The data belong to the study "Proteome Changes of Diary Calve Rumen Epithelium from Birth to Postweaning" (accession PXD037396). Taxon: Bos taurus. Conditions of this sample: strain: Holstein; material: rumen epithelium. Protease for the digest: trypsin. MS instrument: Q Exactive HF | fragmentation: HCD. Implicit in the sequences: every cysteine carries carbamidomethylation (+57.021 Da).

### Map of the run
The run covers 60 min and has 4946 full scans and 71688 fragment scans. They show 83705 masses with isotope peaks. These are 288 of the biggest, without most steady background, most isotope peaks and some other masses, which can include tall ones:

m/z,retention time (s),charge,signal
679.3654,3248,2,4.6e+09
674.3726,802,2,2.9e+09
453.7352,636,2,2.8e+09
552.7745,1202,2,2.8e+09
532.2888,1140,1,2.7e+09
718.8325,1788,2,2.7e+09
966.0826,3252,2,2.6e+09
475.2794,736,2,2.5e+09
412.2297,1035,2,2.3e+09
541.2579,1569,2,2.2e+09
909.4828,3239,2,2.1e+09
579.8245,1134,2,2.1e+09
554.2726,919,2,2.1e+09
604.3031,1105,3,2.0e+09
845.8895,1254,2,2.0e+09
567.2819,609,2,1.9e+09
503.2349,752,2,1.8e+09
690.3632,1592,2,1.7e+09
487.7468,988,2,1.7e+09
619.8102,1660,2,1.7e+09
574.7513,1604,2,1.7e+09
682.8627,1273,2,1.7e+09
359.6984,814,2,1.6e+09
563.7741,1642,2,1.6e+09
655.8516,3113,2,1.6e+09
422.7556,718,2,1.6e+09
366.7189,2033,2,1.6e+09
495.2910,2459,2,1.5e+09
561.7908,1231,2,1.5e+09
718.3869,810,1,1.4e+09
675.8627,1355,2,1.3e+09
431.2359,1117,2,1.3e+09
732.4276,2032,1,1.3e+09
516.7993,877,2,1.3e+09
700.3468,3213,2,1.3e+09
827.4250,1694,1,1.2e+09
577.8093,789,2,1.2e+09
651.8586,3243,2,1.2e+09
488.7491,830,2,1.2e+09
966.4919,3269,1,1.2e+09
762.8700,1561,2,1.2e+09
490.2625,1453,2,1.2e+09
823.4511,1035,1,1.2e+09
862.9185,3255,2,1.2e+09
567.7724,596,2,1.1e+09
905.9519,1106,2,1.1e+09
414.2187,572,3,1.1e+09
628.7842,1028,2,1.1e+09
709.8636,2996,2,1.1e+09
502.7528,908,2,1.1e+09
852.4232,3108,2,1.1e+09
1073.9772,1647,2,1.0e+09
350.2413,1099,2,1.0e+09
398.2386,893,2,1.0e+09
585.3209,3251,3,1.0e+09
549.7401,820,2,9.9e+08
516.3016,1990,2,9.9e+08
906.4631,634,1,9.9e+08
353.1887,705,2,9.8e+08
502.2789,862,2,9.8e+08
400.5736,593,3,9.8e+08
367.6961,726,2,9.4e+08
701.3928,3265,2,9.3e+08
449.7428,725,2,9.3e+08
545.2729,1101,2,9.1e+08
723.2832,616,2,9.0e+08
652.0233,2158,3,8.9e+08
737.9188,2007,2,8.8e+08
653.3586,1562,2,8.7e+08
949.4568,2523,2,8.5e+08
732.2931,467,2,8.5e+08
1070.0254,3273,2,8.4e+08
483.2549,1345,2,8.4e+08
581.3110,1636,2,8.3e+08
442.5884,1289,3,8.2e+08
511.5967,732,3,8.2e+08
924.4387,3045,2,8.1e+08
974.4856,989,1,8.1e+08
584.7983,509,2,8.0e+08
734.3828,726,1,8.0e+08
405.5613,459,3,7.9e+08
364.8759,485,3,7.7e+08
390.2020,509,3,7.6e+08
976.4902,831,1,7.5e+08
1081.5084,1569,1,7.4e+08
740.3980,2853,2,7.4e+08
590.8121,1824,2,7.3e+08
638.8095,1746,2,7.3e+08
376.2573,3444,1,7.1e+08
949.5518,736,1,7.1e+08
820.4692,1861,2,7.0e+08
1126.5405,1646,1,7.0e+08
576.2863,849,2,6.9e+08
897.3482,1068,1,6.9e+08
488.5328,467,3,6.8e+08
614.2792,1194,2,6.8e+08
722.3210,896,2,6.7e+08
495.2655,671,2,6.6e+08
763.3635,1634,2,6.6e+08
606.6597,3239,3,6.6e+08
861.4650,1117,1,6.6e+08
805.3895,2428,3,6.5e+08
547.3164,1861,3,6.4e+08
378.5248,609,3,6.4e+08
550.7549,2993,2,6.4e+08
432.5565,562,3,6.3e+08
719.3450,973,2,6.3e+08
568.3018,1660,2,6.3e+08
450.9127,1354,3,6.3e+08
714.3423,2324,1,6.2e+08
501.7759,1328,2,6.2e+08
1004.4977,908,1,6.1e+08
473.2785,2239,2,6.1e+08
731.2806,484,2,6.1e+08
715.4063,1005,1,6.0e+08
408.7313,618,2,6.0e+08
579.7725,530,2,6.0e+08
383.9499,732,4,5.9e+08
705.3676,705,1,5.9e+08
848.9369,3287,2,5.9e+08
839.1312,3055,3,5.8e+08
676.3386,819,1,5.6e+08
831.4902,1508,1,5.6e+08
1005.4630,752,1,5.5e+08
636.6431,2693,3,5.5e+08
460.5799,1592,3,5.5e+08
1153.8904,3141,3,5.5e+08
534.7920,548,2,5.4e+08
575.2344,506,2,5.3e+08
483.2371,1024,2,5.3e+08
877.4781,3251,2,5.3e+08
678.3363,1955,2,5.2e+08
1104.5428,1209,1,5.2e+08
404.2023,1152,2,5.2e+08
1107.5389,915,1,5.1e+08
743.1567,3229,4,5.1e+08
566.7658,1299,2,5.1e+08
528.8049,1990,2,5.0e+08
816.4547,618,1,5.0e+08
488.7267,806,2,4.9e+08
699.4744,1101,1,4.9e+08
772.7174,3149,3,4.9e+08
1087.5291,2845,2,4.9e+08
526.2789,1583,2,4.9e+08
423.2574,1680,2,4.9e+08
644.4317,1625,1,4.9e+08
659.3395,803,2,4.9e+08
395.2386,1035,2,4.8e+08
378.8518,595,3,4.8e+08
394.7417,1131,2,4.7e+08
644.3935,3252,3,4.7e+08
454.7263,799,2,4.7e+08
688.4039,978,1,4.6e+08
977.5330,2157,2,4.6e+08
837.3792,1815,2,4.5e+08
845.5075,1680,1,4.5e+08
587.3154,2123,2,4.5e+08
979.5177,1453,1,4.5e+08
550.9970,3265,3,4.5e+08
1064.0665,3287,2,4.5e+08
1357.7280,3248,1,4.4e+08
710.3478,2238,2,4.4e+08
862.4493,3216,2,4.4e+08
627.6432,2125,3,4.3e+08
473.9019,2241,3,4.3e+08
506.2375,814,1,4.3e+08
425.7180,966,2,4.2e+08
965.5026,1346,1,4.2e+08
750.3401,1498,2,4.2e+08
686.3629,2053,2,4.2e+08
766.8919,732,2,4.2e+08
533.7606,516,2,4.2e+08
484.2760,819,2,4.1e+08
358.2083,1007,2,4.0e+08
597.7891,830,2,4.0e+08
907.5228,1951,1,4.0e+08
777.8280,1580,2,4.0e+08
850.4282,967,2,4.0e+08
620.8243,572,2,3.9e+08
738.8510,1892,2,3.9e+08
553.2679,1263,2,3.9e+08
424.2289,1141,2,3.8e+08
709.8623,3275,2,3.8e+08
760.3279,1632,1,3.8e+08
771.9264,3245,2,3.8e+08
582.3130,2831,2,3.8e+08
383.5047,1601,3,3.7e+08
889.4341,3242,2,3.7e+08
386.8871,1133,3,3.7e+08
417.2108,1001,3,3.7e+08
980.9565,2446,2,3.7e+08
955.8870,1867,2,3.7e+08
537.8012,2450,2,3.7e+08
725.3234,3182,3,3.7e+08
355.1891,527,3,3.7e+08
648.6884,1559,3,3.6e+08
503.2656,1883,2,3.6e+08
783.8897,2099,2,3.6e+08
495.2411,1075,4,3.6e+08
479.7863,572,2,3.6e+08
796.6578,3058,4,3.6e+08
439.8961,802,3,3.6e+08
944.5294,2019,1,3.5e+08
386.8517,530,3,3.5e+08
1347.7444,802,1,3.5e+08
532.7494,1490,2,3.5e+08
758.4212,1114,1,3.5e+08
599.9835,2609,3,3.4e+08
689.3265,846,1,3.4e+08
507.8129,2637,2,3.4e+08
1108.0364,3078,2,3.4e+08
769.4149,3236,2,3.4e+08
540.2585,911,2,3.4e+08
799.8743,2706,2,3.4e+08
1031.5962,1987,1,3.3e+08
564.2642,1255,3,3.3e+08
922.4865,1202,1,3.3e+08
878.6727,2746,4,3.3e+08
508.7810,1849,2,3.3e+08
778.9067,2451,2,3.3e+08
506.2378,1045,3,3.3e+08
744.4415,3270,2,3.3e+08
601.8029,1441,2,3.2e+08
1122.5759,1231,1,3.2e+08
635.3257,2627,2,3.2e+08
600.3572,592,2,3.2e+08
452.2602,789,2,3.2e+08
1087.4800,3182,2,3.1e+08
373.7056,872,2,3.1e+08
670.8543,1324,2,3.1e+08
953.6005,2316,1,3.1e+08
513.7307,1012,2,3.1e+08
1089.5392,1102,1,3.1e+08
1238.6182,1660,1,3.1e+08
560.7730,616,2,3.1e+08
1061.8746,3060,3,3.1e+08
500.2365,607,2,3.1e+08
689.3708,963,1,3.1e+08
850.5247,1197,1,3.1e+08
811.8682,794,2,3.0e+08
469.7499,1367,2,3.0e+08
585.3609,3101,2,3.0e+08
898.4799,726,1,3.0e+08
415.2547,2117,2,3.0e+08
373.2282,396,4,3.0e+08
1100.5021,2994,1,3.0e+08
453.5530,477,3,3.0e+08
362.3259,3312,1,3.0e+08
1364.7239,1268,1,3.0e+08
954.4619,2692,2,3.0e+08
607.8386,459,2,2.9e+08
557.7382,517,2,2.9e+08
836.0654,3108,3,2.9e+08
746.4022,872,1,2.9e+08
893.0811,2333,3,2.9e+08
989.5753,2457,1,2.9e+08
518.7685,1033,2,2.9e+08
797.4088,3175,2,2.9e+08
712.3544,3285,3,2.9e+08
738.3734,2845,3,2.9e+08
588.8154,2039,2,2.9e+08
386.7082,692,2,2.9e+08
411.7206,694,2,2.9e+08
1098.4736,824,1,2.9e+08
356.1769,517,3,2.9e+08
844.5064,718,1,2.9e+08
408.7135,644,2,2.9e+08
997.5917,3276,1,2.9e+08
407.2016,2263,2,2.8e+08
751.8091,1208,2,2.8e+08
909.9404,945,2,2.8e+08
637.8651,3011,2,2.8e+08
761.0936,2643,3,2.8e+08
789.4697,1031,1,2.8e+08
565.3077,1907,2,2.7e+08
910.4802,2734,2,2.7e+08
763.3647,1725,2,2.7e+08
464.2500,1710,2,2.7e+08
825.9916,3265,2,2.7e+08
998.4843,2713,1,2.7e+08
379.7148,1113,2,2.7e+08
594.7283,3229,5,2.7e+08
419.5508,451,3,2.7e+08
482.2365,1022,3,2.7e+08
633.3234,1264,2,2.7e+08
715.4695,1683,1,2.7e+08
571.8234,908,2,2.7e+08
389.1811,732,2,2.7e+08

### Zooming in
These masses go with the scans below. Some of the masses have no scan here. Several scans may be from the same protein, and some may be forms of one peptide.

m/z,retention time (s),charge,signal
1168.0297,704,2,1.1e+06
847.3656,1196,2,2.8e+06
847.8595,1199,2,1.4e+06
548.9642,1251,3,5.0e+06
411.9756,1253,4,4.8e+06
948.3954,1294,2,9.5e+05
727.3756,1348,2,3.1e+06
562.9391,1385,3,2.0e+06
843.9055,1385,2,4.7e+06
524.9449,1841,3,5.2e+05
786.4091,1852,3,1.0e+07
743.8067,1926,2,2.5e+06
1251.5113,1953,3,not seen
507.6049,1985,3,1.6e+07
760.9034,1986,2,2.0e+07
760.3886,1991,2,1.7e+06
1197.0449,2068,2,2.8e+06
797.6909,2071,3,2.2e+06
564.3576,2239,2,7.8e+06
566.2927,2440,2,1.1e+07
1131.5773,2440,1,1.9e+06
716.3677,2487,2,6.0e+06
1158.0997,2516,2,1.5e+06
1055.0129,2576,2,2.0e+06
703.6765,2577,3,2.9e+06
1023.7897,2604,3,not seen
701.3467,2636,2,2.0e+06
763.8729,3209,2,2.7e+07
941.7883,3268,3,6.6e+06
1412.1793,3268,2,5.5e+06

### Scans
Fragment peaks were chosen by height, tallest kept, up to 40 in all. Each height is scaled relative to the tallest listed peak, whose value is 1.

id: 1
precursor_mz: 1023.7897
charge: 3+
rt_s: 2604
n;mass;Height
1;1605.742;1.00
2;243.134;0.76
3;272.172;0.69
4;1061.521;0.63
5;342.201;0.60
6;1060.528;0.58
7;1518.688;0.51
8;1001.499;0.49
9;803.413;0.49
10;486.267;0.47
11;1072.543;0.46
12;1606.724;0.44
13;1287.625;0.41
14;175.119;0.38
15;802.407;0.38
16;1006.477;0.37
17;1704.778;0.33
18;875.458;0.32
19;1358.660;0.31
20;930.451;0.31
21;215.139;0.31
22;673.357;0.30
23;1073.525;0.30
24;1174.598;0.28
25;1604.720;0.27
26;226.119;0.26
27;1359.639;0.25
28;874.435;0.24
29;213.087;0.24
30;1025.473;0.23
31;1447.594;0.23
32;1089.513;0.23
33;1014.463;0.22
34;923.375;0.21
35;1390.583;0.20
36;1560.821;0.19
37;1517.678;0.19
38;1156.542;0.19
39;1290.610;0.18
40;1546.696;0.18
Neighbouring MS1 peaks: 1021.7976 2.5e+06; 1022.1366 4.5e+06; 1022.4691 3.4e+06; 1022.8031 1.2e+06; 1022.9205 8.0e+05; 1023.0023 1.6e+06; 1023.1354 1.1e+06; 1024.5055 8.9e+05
Proposed sequence: KKQEDADQDMMMAGMASQAAQEAEINAR isolated at M+1
Certainty: 85%
Ions assigned: {"y1": 175.119, "y6": 673.357, "y7": 802.407, "y7 iso1": 803.413, "y8": 930.451, "y9": 1001.499, "y10": 1072.543, "y12": 1287.625, "y13": 1358.660}

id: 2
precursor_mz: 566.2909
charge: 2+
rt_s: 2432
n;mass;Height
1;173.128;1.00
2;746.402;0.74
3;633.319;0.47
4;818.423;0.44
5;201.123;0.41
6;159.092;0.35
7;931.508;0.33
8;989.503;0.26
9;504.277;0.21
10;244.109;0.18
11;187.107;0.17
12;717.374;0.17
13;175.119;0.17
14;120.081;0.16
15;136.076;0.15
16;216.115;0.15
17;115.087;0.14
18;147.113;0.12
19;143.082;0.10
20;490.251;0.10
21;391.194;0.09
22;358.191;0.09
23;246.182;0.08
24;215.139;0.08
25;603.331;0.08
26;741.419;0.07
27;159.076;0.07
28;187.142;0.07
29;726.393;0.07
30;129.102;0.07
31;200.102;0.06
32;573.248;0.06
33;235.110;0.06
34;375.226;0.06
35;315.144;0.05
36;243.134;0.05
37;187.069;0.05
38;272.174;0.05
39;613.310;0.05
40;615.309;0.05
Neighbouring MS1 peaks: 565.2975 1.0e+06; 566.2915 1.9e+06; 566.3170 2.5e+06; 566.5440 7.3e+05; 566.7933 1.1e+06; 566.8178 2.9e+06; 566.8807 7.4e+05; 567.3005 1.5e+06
Proposed sequence: AAGWLELSER
Certainty: 99%
Ions assigned: {"a2": 115.087, "b2": 143.082, "immonium W": 159.092, "y1": 175.119, "b3": 200.102, "int. AGW": 315.144, "y3": 391.194, "y4": 504.277, "y5-H2O": 615.309, "y5": 633.319, "y6": 746.402, "y8": 989.503}
Likely interfering peptide: SLLTNLDEVK (2+), giving y1 147.113, b2 201.123, y2 246.182, y3 375.226, y4 490.251, y5 603.331, y6 717.374, y7 818.423, y8 931.508

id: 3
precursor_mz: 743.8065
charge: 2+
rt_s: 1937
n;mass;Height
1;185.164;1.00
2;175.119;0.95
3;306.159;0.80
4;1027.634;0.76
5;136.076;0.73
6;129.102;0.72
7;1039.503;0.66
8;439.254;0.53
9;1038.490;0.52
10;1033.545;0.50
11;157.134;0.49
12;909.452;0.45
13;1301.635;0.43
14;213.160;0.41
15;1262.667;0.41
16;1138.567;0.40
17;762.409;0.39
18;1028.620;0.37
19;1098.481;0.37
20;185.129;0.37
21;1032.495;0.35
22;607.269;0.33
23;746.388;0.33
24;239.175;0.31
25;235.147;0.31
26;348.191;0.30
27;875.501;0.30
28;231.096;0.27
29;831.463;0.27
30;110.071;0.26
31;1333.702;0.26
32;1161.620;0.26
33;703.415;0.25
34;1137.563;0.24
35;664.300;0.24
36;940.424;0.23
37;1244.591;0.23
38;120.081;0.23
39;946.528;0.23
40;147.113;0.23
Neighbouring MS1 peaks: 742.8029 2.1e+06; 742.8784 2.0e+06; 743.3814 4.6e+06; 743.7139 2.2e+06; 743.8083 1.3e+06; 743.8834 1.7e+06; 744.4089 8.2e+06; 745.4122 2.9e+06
Proposed sequence: DGSEASFEWSSER
Certainty: 90%
Ions assigned: {"immonium F": 120.081, "y1": 175.119, "y5": 664.300, "y7": 940.424, "y9": 1098.481}
Likely interfering peptide: LVTEMGTYATQSALSSSRPTK (3+), giving y1 147.113, b2 213.160, y7 762.409, y9 946.528, y11 1161.620, y12 1262.667, y13 1333.702

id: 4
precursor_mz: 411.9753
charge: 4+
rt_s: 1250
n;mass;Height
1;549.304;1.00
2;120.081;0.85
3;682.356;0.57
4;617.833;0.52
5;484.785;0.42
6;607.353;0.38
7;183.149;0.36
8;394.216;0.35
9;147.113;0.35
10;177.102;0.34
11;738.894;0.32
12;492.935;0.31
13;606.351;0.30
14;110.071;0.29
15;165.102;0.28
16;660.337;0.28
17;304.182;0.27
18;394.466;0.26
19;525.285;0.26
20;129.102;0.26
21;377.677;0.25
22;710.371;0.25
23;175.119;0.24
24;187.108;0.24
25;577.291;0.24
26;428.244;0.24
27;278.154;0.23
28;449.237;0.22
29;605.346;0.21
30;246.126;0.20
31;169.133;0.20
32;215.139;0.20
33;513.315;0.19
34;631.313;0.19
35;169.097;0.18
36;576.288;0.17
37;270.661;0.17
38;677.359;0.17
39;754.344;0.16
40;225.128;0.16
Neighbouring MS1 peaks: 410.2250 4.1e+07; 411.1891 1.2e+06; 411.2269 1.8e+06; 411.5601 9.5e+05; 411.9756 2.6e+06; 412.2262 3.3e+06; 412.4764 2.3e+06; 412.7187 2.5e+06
Proposed sequence: APLEHELGREPQLR
Certainty: 99%
Ions assigned: {"immonium H": 110.071, "b2": 169.097, "y1": 175.119, "y13(4+)": 394.216, "y13(4+) iso1": 394.466, "y7(2+)": 428.244, "y8(2+)": 484.785, "y12(3+)": 492.935, "y4": 513.315, "y13(3+)": 525.285, "y9(2+)": 549.304, "y10(2+)": 617.833, "y11(2+)": 682.356, "y12(2+)": 738.894}

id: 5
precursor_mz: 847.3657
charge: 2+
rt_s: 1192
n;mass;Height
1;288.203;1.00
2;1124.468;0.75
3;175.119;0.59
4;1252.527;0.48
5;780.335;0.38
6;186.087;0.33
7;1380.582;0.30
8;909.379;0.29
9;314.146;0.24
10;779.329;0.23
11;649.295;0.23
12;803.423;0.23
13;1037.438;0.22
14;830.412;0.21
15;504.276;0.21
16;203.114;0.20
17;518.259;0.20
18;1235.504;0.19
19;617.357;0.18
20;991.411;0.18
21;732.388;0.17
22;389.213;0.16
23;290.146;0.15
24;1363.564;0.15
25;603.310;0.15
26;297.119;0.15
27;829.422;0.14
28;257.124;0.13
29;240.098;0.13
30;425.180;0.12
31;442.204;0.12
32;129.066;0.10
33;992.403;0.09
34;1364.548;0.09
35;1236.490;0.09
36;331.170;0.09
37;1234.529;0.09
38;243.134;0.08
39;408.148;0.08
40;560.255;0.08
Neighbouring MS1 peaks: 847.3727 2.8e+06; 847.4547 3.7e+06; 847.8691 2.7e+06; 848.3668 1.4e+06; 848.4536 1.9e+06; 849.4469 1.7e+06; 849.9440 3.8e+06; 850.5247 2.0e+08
Proposed sequence: GAGQQQSQEMMEVDR
Certainty: 99%
Ions assigned: {"b2": 129.066, "y1": 175.119, "b3": 186.087, "int. QQ": 257.124, "y2": 290.146, "b4-NH3": 297.119, "b4": 314.146, "y3": 389.213, "b5-NH3": 425.180, "b5": 442.204, "y4": 518.259, "y5": 649.295, "y6": 780.335, "y7": 909.379, "y8": 1037.438, "y9": 1124.468, "y10-NH3": 1235.504, "y10": 1252.527, "y11-NH3": 1363.564, "y11": 1380.582}

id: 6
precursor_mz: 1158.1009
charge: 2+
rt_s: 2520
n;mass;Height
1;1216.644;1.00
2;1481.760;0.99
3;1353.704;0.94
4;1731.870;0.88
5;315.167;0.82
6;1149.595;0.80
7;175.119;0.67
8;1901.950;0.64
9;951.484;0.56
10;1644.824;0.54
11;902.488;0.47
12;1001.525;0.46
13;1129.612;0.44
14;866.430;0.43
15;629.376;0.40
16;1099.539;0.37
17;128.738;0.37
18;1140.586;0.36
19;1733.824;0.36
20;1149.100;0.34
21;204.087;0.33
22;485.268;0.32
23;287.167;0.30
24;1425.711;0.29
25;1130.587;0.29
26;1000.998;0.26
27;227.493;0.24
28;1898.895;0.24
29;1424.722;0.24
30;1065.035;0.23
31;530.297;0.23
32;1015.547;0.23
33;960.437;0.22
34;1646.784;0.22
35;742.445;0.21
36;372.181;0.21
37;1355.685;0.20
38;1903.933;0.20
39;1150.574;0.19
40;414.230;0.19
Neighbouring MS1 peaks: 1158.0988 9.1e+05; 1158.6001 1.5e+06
Proposed sequence: VSGAVGLSYGAHSNLCINQIVR
Certainty: 99%
Ions assigned: {"y1": 175.119, "b4": 315.167, "b5": 414.230, "y5": 629.376, "y6": 742.445, "y15(2+)": 866.430, "y7": 902.488, "y17(2+)": 951.484, "y20(2+)": 1065.035, "b12": 1099.539, "y9": 1129.612, "parent-H2O(2+)": 1149.100, "parent-NH3(2+)": 1149.595, "y10": 1216.644, "y11": 1353.704, "y12": 1424.722, "y13": 1481.760, "y14": 1644.824, "y15": 1731.870, "y17": 1901.950}

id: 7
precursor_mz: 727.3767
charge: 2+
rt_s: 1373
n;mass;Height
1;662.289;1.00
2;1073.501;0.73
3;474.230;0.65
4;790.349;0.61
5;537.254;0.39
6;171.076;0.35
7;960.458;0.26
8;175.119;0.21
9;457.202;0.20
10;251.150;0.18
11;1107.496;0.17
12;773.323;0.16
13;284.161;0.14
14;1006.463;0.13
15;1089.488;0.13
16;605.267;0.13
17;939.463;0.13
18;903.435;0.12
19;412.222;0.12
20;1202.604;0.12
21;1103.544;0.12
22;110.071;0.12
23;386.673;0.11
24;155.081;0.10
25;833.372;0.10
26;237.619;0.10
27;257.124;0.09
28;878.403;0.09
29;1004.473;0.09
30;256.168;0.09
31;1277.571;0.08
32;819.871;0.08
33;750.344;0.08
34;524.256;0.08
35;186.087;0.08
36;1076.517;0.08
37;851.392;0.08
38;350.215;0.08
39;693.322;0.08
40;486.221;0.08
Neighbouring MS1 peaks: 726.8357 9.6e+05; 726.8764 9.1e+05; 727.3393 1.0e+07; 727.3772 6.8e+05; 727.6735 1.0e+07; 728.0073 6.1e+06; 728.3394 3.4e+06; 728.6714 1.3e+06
Proposed sequence: LHVVNTVCAHFR isolated at M+1
Certainty: 50%
Ions assigned: {"immonium H": 110.071, "y1": 175.119, "b2": 251.150, "b3": 350.215, "y8": 1004.473, "y9": 1103.544, "y10": 1202.604}

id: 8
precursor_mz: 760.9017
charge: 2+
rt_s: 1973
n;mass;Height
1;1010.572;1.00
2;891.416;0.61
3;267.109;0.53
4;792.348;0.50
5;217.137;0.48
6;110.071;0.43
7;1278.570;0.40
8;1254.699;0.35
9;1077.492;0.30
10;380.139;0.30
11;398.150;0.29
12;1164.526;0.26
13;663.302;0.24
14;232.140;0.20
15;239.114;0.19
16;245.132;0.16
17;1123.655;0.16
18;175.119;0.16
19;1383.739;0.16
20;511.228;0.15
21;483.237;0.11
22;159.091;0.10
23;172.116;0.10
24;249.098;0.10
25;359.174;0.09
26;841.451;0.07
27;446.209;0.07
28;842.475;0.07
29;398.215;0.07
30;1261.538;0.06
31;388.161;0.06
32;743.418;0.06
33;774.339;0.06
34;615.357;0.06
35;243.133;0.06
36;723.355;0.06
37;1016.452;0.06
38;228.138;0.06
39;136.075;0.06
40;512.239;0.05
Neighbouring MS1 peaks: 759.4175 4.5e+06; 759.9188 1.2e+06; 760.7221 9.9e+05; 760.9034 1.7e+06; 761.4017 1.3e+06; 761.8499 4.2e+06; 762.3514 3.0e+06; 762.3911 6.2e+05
Proposed sequence: HEMLPANLIQAQR
Certainty: 99%
Ions assigned: {"immonium H": 110.071, "y1": 175.119, "int. ML-CO": 217.137, "a2": 239.114, "int. ML": 245.132, "b2-H2O": 249.098, "b2": 267.109, "b3-H2O": 380.139, "b3": 398.150, "a4": 483.237, "b4": 511.228, "y5": 615.357, "y7": 842.475, "y9": 1010.572, "y10": 1123.655, "y11": 1254.699, "y12": 1383.739}

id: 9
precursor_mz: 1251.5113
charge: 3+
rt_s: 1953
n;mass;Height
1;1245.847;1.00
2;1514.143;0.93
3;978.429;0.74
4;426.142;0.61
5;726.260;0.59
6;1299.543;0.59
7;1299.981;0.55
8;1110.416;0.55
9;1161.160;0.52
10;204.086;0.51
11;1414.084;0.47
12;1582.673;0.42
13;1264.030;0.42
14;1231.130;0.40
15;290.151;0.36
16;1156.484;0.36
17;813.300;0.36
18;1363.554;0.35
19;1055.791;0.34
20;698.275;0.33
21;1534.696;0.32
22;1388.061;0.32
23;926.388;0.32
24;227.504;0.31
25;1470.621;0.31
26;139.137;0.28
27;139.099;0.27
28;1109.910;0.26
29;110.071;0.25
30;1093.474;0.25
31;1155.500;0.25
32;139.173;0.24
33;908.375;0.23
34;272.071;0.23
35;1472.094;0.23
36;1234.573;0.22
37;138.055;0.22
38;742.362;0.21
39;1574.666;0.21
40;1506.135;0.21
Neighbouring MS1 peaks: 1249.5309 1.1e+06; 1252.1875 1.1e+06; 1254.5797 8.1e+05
Proposed sequence: CQ[-17.0265]PGYHSLTEAGCRPCSCNPSGSIDECNIETGR
Certainty: 40%
Ions assigned: {"immonium H": 110.071, "b2": 272.071, "b4": 426.142, "a6": 698.275, "b6": 726.260, "b7": 813.300, "b8-H2O": 908.375, "b8": 926.388, "y8": 978.429, "y9": 1093.474, "b19(2+)": 1109.910, "b19(2+) iso1": 1110.416, "b10": 1156.484, "y31(3+)": 1161.160, "parent-NH3(3+)": 1245.847, "y24(2+)": 1363.554, "b25(2+)": 1388.061, "y25(2+)": 1414.084, "y26(2+)": 1470.621, "y27(2+)": 1514.143, "y14": 1534.696, "y28(2+)": 1582.673}

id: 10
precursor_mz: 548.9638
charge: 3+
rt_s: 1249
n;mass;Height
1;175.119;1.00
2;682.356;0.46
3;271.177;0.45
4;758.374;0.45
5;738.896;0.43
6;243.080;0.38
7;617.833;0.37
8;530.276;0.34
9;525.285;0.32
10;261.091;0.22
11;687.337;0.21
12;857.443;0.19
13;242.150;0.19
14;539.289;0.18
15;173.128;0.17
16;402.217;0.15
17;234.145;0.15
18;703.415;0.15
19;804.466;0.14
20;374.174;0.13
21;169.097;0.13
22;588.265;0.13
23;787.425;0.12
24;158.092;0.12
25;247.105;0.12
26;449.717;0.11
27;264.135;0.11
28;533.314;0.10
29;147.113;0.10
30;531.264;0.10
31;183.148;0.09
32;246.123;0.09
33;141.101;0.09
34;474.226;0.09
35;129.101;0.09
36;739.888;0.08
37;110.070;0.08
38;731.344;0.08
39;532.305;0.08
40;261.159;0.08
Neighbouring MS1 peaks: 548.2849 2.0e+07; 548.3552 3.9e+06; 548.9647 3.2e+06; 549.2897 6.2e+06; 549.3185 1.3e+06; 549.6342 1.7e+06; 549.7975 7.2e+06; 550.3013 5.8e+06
Same neutral mass as scan 4, at another charge and at about the same time. Recurring here: that scan's b2, y1, y10(2+), y11(2+), y12(2+) and y13(3+).
Proposed sequence: APLEHELGREPQLR
Certainty: 90%
Ions assigned: {"immonium H": 110.070, "a2": 141.101, "y1-NH3": 158.092, "b2": 169.097, "y1": 175.119, "int. QL": 242.150, "y2-NH3": 271.177, "y13(3+)": 525.285, "b5-H2O": 530.276, "y10(2+)": 617.833, "y11(2+)": 682.356, "y12(2+)": 738.896, "y13(2+)": 787.425}

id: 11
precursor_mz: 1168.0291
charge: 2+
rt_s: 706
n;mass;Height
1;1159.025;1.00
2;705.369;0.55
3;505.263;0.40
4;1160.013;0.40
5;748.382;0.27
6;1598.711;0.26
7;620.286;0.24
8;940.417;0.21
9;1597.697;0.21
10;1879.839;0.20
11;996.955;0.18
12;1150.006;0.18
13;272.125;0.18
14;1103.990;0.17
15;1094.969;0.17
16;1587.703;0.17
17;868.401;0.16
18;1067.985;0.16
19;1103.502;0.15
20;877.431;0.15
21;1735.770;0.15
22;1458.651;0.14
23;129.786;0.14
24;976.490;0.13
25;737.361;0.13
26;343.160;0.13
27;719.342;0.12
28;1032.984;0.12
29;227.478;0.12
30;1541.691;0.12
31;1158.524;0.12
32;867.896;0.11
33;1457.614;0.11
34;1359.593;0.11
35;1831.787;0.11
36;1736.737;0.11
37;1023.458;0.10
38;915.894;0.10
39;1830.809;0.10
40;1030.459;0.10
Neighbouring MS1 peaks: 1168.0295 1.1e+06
Proposed sequence: EAAALGSHGSCSTEVEKDTQEK isolated at M+1
Certainty: 90%
Ions assigned: {"b3": 272.125, "b4": 343.160, "y4": 505.263, "y5": 620.286, "b8-H2O": 719.342, "b8": 737.361, "y6": 748.382, "y15(2+)": 867.896, "y15(2+) iso1": 868.401, "y7": 877.431, "y8": 976.490, "y19-NH3(2+)": 1023.458, "parent-H2O(2+)": 1158.524, "parent-NH3(2+)": 1159.025, "b15": 1457.614, "y14": 1597.697, "y14 iso1": 1598.711}

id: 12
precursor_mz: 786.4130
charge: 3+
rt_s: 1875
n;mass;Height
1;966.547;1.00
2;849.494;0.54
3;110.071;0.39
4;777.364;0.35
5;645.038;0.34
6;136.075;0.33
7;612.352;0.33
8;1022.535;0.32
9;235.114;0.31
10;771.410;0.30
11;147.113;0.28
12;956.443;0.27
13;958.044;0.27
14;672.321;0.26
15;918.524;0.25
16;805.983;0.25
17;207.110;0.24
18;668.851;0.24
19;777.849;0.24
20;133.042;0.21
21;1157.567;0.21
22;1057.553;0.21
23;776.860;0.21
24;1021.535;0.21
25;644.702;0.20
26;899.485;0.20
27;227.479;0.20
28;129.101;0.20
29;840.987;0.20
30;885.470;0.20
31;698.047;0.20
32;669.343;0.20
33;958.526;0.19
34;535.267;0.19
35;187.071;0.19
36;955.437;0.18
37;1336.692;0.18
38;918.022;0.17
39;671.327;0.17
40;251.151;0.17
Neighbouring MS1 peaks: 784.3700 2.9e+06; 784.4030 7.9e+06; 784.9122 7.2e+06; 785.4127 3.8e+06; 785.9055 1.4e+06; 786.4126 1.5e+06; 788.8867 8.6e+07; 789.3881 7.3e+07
Proposed sequence: YTCPHSAEILAAYRPVVRPR isolated at M+1
Certainty: 60%
Ions assigned: {"immonium H": 110.071, "immonium C(cam)": 133.042, "immonium Y": 136.075, "y17(3+)": 644.702, "y17(3+) iso1": 645.038, "y18(3+)": 698.047, "y14(2+)": 805.983, "y15-NH3(2+)": 840.987, "y15(2+)": 849.494, "y16(2+)": 918.022, "y16(2+) iso1": 918.524, "y17-NH3(2+)": 958.044, "y17(2+)": 966.547}

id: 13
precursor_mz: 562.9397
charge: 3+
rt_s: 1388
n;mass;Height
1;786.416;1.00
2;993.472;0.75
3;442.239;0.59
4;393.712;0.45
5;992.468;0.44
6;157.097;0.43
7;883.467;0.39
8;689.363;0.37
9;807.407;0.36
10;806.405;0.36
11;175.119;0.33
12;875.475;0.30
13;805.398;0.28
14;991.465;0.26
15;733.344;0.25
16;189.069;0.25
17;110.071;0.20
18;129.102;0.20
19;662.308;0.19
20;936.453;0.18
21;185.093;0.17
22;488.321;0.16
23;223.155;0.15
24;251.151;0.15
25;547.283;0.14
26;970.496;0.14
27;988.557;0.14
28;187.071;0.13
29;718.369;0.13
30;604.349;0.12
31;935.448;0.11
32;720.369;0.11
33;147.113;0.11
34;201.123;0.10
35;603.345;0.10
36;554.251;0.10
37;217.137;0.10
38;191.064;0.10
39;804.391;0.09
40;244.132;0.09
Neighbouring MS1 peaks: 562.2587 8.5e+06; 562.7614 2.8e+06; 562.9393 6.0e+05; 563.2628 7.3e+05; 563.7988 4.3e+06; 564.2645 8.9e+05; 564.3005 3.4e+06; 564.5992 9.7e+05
Proposed sequence: EAQQALGNAAADATEAR
Certainty: 90%
Ions assigned: {"y1": 175.119, "y5": 547.283, "y6": 662.308, "y7": 733.344, "y8": 804.391, "b10-H2O": 936.453}
Likely interfering peptide: GVSPPPSNMLK (2+), giving y1 147.113, b2 157.097, y6 689.363, y7 786.416, y8 883.467, y9 970.496

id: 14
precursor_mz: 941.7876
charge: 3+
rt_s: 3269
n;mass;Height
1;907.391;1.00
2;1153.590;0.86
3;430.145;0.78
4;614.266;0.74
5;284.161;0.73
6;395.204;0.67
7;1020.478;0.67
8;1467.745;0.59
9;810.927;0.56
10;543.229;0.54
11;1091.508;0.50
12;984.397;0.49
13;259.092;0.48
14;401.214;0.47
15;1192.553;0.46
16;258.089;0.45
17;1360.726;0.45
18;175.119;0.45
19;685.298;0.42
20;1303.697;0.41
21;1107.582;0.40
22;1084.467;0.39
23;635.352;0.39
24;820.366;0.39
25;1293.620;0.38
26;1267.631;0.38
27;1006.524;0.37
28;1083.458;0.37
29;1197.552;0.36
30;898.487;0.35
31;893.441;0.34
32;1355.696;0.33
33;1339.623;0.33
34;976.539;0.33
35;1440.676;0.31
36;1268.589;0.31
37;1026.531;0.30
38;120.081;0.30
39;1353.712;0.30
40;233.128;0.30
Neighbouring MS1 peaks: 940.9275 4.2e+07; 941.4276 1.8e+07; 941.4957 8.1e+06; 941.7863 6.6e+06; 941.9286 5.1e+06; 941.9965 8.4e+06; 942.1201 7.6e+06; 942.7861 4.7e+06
Proposed sequence: AISTGVQAGIPMPCFTTALSFYDGYR
Certainty: 90%
Ions assigned: {"immonium F": 120.081, "y1": 175.119, "y3": 395.204, "y6": 820.366, "b10": 898.487, "y7": 907.391, "y8": 1020.478, "y9": 1091.508, "y10": 1192.553, "y21(2+)": 1197.552, "y11": 1293.620, "y12": 1440.676}
Likely interfering peptide: STLINSLFLTDLYPER (2+), giving y3 401.214, y7 893.441, y8 1006.524, y9 1153.590, y12 1467.745

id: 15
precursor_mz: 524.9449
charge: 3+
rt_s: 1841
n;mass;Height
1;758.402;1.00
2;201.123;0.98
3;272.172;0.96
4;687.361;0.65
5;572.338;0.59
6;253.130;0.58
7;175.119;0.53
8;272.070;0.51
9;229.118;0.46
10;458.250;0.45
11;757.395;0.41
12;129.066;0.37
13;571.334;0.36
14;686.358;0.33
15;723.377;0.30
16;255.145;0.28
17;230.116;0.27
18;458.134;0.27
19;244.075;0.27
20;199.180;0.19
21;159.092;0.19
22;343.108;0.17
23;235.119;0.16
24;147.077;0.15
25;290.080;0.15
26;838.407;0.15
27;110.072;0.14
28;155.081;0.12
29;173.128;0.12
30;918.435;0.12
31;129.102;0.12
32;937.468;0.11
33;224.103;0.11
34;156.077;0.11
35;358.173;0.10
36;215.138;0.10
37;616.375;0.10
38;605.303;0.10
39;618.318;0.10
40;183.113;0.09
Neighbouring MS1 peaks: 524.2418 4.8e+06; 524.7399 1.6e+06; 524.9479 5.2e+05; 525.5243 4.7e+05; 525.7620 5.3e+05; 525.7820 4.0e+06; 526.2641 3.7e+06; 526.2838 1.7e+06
Proposed sequence: LLSPSHVVQFSSDR isolated at M+1
Certainty: 45%
Other contenders: LSLPSHVVQFSSDR isolated at M+1, 10%; KHKDVAEEIANYR, 5%
Ions assigned, taking the likeliest candidate: {"immonium H": 110.072, "y1": 175.119, "a2": 199.180, "y7": 838.407, "y8": 937.468}

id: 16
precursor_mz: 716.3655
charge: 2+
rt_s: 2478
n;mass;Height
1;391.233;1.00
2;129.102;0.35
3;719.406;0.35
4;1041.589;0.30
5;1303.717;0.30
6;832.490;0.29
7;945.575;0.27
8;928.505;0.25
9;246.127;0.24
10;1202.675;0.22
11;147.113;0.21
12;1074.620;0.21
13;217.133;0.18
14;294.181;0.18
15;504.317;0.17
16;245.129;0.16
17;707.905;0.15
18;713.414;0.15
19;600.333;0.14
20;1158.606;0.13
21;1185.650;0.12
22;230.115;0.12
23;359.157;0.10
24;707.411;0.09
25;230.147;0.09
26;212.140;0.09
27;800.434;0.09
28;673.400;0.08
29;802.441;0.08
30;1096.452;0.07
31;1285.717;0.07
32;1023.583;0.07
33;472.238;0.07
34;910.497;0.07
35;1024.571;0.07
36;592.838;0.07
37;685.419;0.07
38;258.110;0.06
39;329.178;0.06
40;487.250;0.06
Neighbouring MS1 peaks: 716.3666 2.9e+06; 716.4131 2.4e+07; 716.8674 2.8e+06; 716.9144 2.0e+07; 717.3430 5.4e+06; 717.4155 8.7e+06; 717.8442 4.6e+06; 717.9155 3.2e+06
Proposed sequence: CIENLEGLQSLR
Certainty: 90%
Ions assigned: {"a2": 246.127, "y6": 673.400, "y7": 802.441, "y10": 1158.606}
Likely interfering peptide: KTQELLSQLPFK (2+), giving y1 147.113, y2 294.181, y3 391.233, b4 487.250, y4 504.317, b5 600.333, b6 713.414, y6 719.406, y7 832.490, b8 928.505, y8 945.575, b9 1041.589, y9 1074.620, y10 1202.675, b11 1285.717, y11 1303.717

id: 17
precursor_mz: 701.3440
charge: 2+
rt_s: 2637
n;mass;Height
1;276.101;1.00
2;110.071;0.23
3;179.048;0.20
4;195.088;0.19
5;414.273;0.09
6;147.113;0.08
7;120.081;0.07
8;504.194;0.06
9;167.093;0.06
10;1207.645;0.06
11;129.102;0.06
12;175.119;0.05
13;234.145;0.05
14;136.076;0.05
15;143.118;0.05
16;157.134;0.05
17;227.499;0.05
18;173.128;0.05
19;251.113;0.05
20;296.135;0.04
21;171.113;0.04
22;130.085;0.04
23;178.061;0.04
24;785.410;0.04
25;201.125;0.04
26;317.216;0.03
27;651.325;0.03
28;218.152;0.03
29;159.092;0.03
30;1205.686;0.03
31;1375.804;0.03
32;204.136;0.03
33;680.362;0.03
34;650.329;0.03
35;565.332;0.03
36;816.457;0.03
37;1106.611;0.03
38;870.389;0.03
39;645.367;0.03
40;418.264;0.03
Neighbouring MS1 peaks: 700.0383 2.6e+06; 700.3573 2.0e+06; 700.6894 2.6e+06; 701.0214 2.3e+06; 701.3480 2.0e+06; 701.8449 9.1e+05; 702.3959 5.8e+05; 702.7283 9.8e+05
Proposed sequence: AISTGVQAGIPMPC
Certainty: 70%
Ions assigned: {"int. GI-CO": 143.118, "a2": 157.134, "int. GI": 171.113, "int. IS-CO": 173.128, "y1": 179.048, "int. IS": 201.125, "y2": 276.101, "y4": 504.194, "b9": 785.410}

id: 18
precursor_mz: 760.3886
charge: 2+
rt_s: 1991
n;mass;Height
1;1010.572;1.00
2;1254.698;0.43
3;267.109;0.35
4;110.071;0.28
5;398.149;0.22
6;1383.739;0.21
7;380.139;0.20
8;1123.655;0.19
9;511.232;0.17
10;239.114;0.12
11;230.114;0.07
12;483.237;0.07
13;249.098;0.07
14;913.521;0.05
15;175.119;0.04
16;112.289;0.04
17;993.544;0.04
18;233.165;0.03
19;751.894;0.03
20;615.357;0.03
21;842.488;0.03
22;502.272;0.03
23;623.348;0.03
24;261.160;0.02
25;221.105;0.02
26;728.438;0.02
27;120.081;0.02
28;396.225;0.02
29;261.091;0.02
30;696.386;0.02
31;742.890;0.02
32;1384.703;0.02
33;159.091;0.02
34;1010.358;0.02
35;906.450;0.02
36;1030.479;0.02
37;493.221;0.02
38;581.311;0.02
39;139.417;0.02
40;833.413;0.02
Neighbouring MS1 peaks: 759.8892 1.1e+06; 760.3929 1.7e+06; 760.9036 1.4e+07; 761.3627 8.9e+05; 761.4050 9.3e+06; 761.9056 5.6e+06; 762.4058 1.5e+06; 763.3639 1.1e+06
Proposed sequence: unassigned

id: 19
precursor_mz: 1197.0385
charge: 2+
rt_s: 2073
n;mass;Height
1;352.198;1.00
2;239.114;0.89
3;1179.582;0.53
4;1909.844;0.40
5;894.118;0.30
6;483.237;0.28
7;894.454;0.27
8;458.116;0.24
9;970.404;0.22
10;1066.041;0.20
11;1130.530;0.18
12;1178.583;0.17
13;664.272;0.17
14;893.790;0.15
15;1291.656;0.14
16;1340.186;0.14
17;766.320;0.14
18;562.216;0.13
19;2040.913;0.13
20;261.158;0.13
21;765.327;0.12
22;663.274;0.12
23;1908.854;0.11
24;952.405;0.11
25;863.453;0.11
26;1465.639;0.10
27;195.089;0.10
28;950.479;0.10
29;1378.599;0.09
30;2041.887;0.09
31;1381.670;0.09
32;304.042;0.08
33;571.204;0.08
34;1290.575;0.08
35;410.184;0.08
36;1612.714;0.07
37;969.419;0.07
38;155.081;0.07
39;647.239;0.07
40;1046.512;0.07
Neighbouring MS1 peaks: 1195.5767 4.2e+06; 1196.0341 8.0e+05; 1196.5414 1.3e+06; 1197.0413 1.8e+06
Proposed sequence: THIMPAEFSSCPLNSDEDVNK isolated at M+2
Certainty: 90%
Ions assigned: {"b2": 239.114, "y2": 261.158, "b3": 352.198, "b4": 483.237, "y10": 1130.530, "y11": 1290.575, "y17": 1908.854, "y17 iso1": 1909.844}

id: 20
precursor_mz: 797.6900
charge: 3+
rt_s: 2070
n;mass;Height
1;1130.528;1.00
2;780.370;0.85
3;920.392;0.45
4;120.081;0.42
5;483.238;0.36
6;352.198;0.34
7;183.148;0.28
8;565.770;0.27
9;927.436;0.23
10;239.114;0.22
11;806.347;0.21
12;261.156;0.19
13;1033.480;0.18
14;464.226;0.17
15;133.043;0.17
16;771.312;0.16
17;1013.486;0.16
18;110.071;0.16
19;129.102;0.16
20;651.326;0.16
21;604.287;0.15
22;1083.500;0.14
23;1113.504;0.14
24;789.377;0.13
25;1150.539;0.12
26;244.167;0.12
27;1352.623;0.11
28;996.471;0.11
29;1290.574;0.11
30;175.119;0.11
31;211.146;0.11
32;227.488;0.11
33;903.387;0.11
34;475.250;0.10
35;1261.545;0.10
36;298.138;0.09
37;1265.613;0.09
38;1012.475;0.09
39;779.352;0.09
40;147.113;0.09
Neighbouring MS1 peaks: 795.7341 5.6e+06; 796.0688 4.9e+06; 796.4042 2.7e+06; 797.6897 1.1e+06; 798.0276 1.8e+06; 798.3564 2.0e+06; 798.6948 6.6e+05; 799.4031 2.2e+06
Proposed sequence: THIMPAEFSSCPLNSDEDVNK
Certainty: 99%
Ions assigned: {"immonium H": 110.071, "immonium F": 120.081, "y1-H2O": 129.102, "immonium C(cam)": 133.043, "y1": 147.113, "int. PL-CO": 183.148, "int. PL": 211.146, "b2": 239.114, "y2": 261.156, "int. PAE": 298.138, "b3": 352.198, "b8(2+)": 464.226, "y4": 475.250, "b4": 483.238, "y10(2+)": 565.770, "y5": 604.287, "b6": 651.326, "b7": 780.370, "y7": 806.347, "y8": 920.392, "b8": 927.436, "b9-H2O": 996.471, "y9": 1033.480, "b10-H2O": 1083.500, "y10-NH3": 1113.504, "y10": 1130.528, "b11": 1261.545, "y11": 1290.574}

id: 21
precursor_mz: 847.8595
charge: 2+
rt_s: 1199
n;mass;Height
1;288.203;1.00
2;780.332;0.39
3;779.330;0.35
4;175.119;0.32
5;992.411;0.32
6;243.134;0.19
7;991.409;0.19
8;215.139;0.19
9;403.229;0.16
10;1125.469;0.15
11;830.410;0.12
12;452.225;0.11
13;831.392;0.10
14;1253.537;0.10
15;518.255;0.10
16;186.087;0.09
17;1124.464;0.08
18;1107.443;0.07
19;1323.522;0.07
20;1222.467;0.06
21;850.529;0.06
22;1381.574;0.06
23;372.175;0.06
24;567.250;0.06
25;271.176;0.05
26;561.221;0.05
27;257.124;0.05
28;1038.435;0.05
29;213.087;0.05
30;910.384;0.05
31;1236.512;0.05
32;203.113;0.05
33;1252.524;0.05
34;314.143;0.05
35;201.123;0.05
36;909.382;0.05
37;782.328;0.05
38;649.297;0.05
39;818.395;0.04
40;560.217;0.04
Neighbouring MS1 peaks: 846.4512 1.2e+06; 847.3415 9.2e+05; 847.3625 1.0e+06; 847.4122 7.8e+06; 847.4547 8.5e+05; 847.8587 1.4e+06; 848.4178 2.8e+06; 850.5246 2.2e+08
Relative to scan 5, the neutral mass is about 0.99 Da heavier. Shared peaks include that scan's b4, y1, y4, y5, y6, y7, y9 and y10. Moved by the same mass: that scan's y11 to 1381.574.
Proposed sequence: GAGQQ[+0.9840]QSQEMMEVDR
Certainty: 75%
Other contenders: GAGQQQSQ[+0.9840]EMMEVDR, 20%
The doubt is over which residue is modified.
Ions assigned, taking the likeliest candidate: {"y1": 175.119, "b3": 186.087, "int. AGQ": 257.124, "b4": 314.143, "y4": 518.255, "y5": 649.297, "y6": 780.332, "y7": 909.382, "y7 iso1": 910.384, "y9-NH3": 1107.443, "y9": 1124.464, "y10": 1252.524, "y11": 1381.574}

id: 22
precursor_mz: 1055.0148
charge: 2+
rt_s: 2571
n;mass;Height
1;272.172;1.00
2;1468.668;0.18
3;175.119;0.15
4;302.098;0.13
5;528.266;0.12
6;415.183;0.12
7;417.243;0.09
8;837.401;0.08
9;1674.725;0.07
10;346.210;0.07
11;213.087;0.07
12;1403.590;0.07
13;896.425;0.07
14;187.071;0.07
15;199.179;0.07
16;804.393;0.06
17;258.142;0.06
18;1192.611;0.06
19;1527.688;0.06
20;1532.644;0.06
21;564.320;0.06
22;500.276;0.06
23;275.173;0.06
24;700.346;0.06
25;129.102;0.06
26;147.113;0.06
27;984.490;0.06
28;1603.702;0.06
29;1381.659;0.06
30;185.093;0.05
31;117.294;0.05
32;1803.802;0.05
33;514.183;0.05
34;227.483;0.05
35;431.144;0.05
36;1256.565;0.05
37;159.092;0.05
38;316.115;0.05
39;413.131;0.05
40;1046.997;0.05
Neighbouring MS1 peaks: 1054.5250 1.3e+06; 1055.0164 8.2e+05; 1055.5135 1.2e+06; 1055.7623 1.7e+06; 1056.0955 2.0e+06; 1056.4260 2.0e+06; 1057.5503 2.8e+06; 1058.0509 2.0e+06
Proposed sequence: LLDDAISGDKSDEWFAAQK
Certainty: 90%
Ions assigned: {"y1-H2O": 129.102, "y1": 147.113, "immonium W": 159.092, "a2": 199.179, "y2-NH3": 258.142, "y2": 275.173, "int. DDA": 302.098, "y3": 346.210, "int. LDDA": 415.183, "y4": 417.243, "a5": 500.276, "b5": 528.266, "y5": 564.320, "y12": 1381.659, "y13": 1468.668, "b14-H2O": 1527.688}

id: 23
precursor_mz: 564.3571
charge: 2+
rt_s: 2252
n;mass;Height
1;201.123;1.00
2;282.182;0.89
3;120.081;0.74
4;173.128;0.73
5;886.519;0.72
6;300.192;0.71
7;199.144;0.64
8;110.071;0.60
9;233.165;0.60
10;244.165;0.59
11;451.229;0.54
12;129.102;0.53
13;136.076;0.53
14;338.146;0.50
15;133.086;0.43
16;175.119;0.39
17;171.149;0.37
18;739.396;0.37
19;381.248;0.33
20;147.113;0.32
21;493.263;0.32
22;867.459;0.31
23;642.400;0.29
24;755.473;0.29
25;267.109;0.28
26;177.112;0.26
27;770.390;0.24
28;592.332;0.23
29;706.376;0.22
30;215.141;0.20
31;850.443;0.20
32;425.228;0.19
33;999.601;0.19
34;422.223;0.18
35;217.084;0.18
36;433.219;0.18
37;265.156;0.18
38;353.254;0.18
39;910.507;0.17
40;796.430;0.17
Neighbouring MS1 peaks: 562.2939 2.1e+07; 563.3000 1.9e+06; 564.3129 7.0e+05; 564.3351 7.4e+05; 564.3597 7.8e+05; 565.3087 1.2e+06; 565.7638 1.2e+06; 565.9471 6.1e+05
Proposed sequence: KIMLALPSVR
Certainty: 90%
Ions assigned: {"y1": 175.119, "y6": 642.400, "y7": 755.473, "y8": 886.519, "y9": 999.601}

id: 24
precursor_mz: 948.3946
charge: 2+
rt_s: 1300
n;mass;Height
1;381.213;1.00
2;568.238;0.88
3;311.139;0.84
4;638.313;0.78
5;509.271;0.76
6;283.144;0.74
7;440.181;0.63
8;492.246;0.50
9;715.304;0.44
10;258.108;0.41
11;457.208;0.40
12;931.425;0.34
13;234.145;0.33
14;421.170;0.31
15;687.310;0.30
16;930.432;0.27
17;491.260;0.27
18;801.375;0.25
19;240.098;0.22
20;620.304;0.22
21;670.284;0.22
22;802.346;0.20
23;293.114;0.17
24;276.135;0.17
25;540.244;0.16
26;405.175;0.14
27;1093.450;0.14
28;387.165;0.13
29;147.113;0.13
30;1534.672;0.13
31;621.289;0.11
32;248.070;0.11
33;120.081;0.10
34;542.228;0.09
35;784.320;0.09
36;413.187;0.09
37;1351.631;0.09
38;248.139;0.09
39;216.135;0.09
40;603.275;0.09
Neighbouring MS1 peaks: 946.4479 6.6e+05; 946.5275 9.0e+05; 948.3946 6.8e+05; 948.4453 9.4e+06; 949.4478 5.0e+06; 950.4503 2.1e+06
Proposed sequence: SCNPSGSIDECNIETGR
Certainty: 50%
Other contenders: EAGAETGGESNDKDEEEK isolated at M+1, 15%
The fragments do not clearly separate these candidates.
Ions assigned, taking the likeliest candidate: {"b2": 248.070, "y9": 1093.450, "y14": 1534.672}

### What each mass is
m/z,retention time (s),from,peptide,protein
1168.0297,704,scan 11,EAAALGSHGSCSTEVEKDTQEK isolated at M+1,ATP6V1G1
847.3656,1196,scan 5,GAGQQQSQEMMEVDR,PPP1R7
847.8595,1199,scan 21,GAGQQ[+0.9840]QSQEMMEVDR (site uncertain),PPP1R7
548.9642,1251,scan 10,APLEHELGREPQLR,CLIC3
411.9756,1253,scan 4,APLEHELGREPQLR,CLIC3
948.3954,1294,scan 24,SCNPSGSIDECNIETGR (uncertain),"LAMC1, if the peptide is right"
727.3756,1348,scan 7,LHVVNTVCAHFR isolated at M+1 (only a guess),"CLIC3, if the peptide is right"
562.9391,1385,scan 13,EAQQALGNAAADATEAR,LAMC1
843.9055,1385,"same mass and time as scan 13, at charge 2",EAQQALGNAAADATEAR,LAMC1
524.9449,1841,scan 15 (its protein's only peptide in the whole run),LLSPSHVVQFSSDR isolated at M+1 (only a guess),"NOL9, if the peptide is right (rests on one peptide)"
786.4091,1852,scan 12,YTCPHSAEILAAYRPVVRPR isolated at M+1 (uncertain),"CLIC3, if the peptide is right"
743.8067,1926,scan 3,DGSEASFEWSSER,LAMC1
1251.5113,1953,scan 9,CQ[-17.0265]PGYHSLTEAGCRPCSCNPSGSIDECNIETGR (only a guess),"LAMC1, if the peptide is right"
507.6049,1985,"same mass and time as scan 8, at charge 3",HEMLPANLIQAQR,PGD
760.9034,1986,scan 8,HEMLPANLIQAQR,PGD
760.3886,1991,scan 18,unknown,-
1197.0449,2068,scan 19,THIMPAEFSSCPLNSDEDVNK isolated at M+2,Ester hydrolase C11orf54 homolog (Q2HJH3)
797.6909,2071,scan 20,THIMPAEFSSCPLNSDEDVNK,Ester hydrolase C11orf54 homolog (Q2HJH3)
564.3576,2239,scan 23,KIMLALPSVR,PPP1R7
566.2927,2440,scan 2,AAGWLELSER,TXNDC15
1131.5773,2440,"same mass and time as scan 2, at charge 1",AAGWLELSER,TXNDC15
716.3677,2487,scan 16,CIENLEGLQSLR,PPP1R7
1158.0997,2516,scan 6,VSGAVGLSYGAHSNLCINQIVR,IVD
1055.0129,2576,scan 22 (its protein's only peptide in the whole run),LLDDAISGDKSDEWFAAQK,GLOD4 (rests on one peptide)
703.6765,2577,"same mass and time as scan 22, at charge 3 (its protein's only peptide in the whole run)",LLDDAISGDKSDEWFAAQK,GLOD4 (rests on one peptide)
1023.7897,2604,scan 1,KKQEDADQDMMMAGMASQAAQEAEINAR isolated at M+1,LAMC1
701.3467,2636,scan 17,AISTGVQAGIPMPC (uncertain),"PGD, if the peptide is right"
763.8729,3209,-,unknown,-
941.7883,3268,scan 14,AISTGVQAGIPMPCFTTALSFYDGYR,PGD
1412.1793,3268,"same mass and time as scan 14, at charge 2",AISTGVQAGIPMPCFTTALSFYDGYR,PGD

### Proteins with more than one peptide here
- Scans 1, 3 and 13: 3 peptides of Laminin subunit gamma-1 (LAMC1, F1MD77). These scans cover residues 531-543, 1406-1422 and 1476-1503 of its 1608 residues. Scans 9 and 24 may belong here too.
- Scans 5, 16, 21 and 23: 3 peptides of Protein phosphatase 1 regulatory subunit 7 (PPP1R7, Q3T0W4). These scans cover residues 6-20, 112-123 and 342-351 of its 360 residues.
- Scans 8 and 14: 2 peptides of 6-phosphogluconate dehydrogenase, decarboxylating (PGD, A0A3S5ZPM3). These scans cover residues 485-523 of its 559 residues. Scan 17 may belong here too.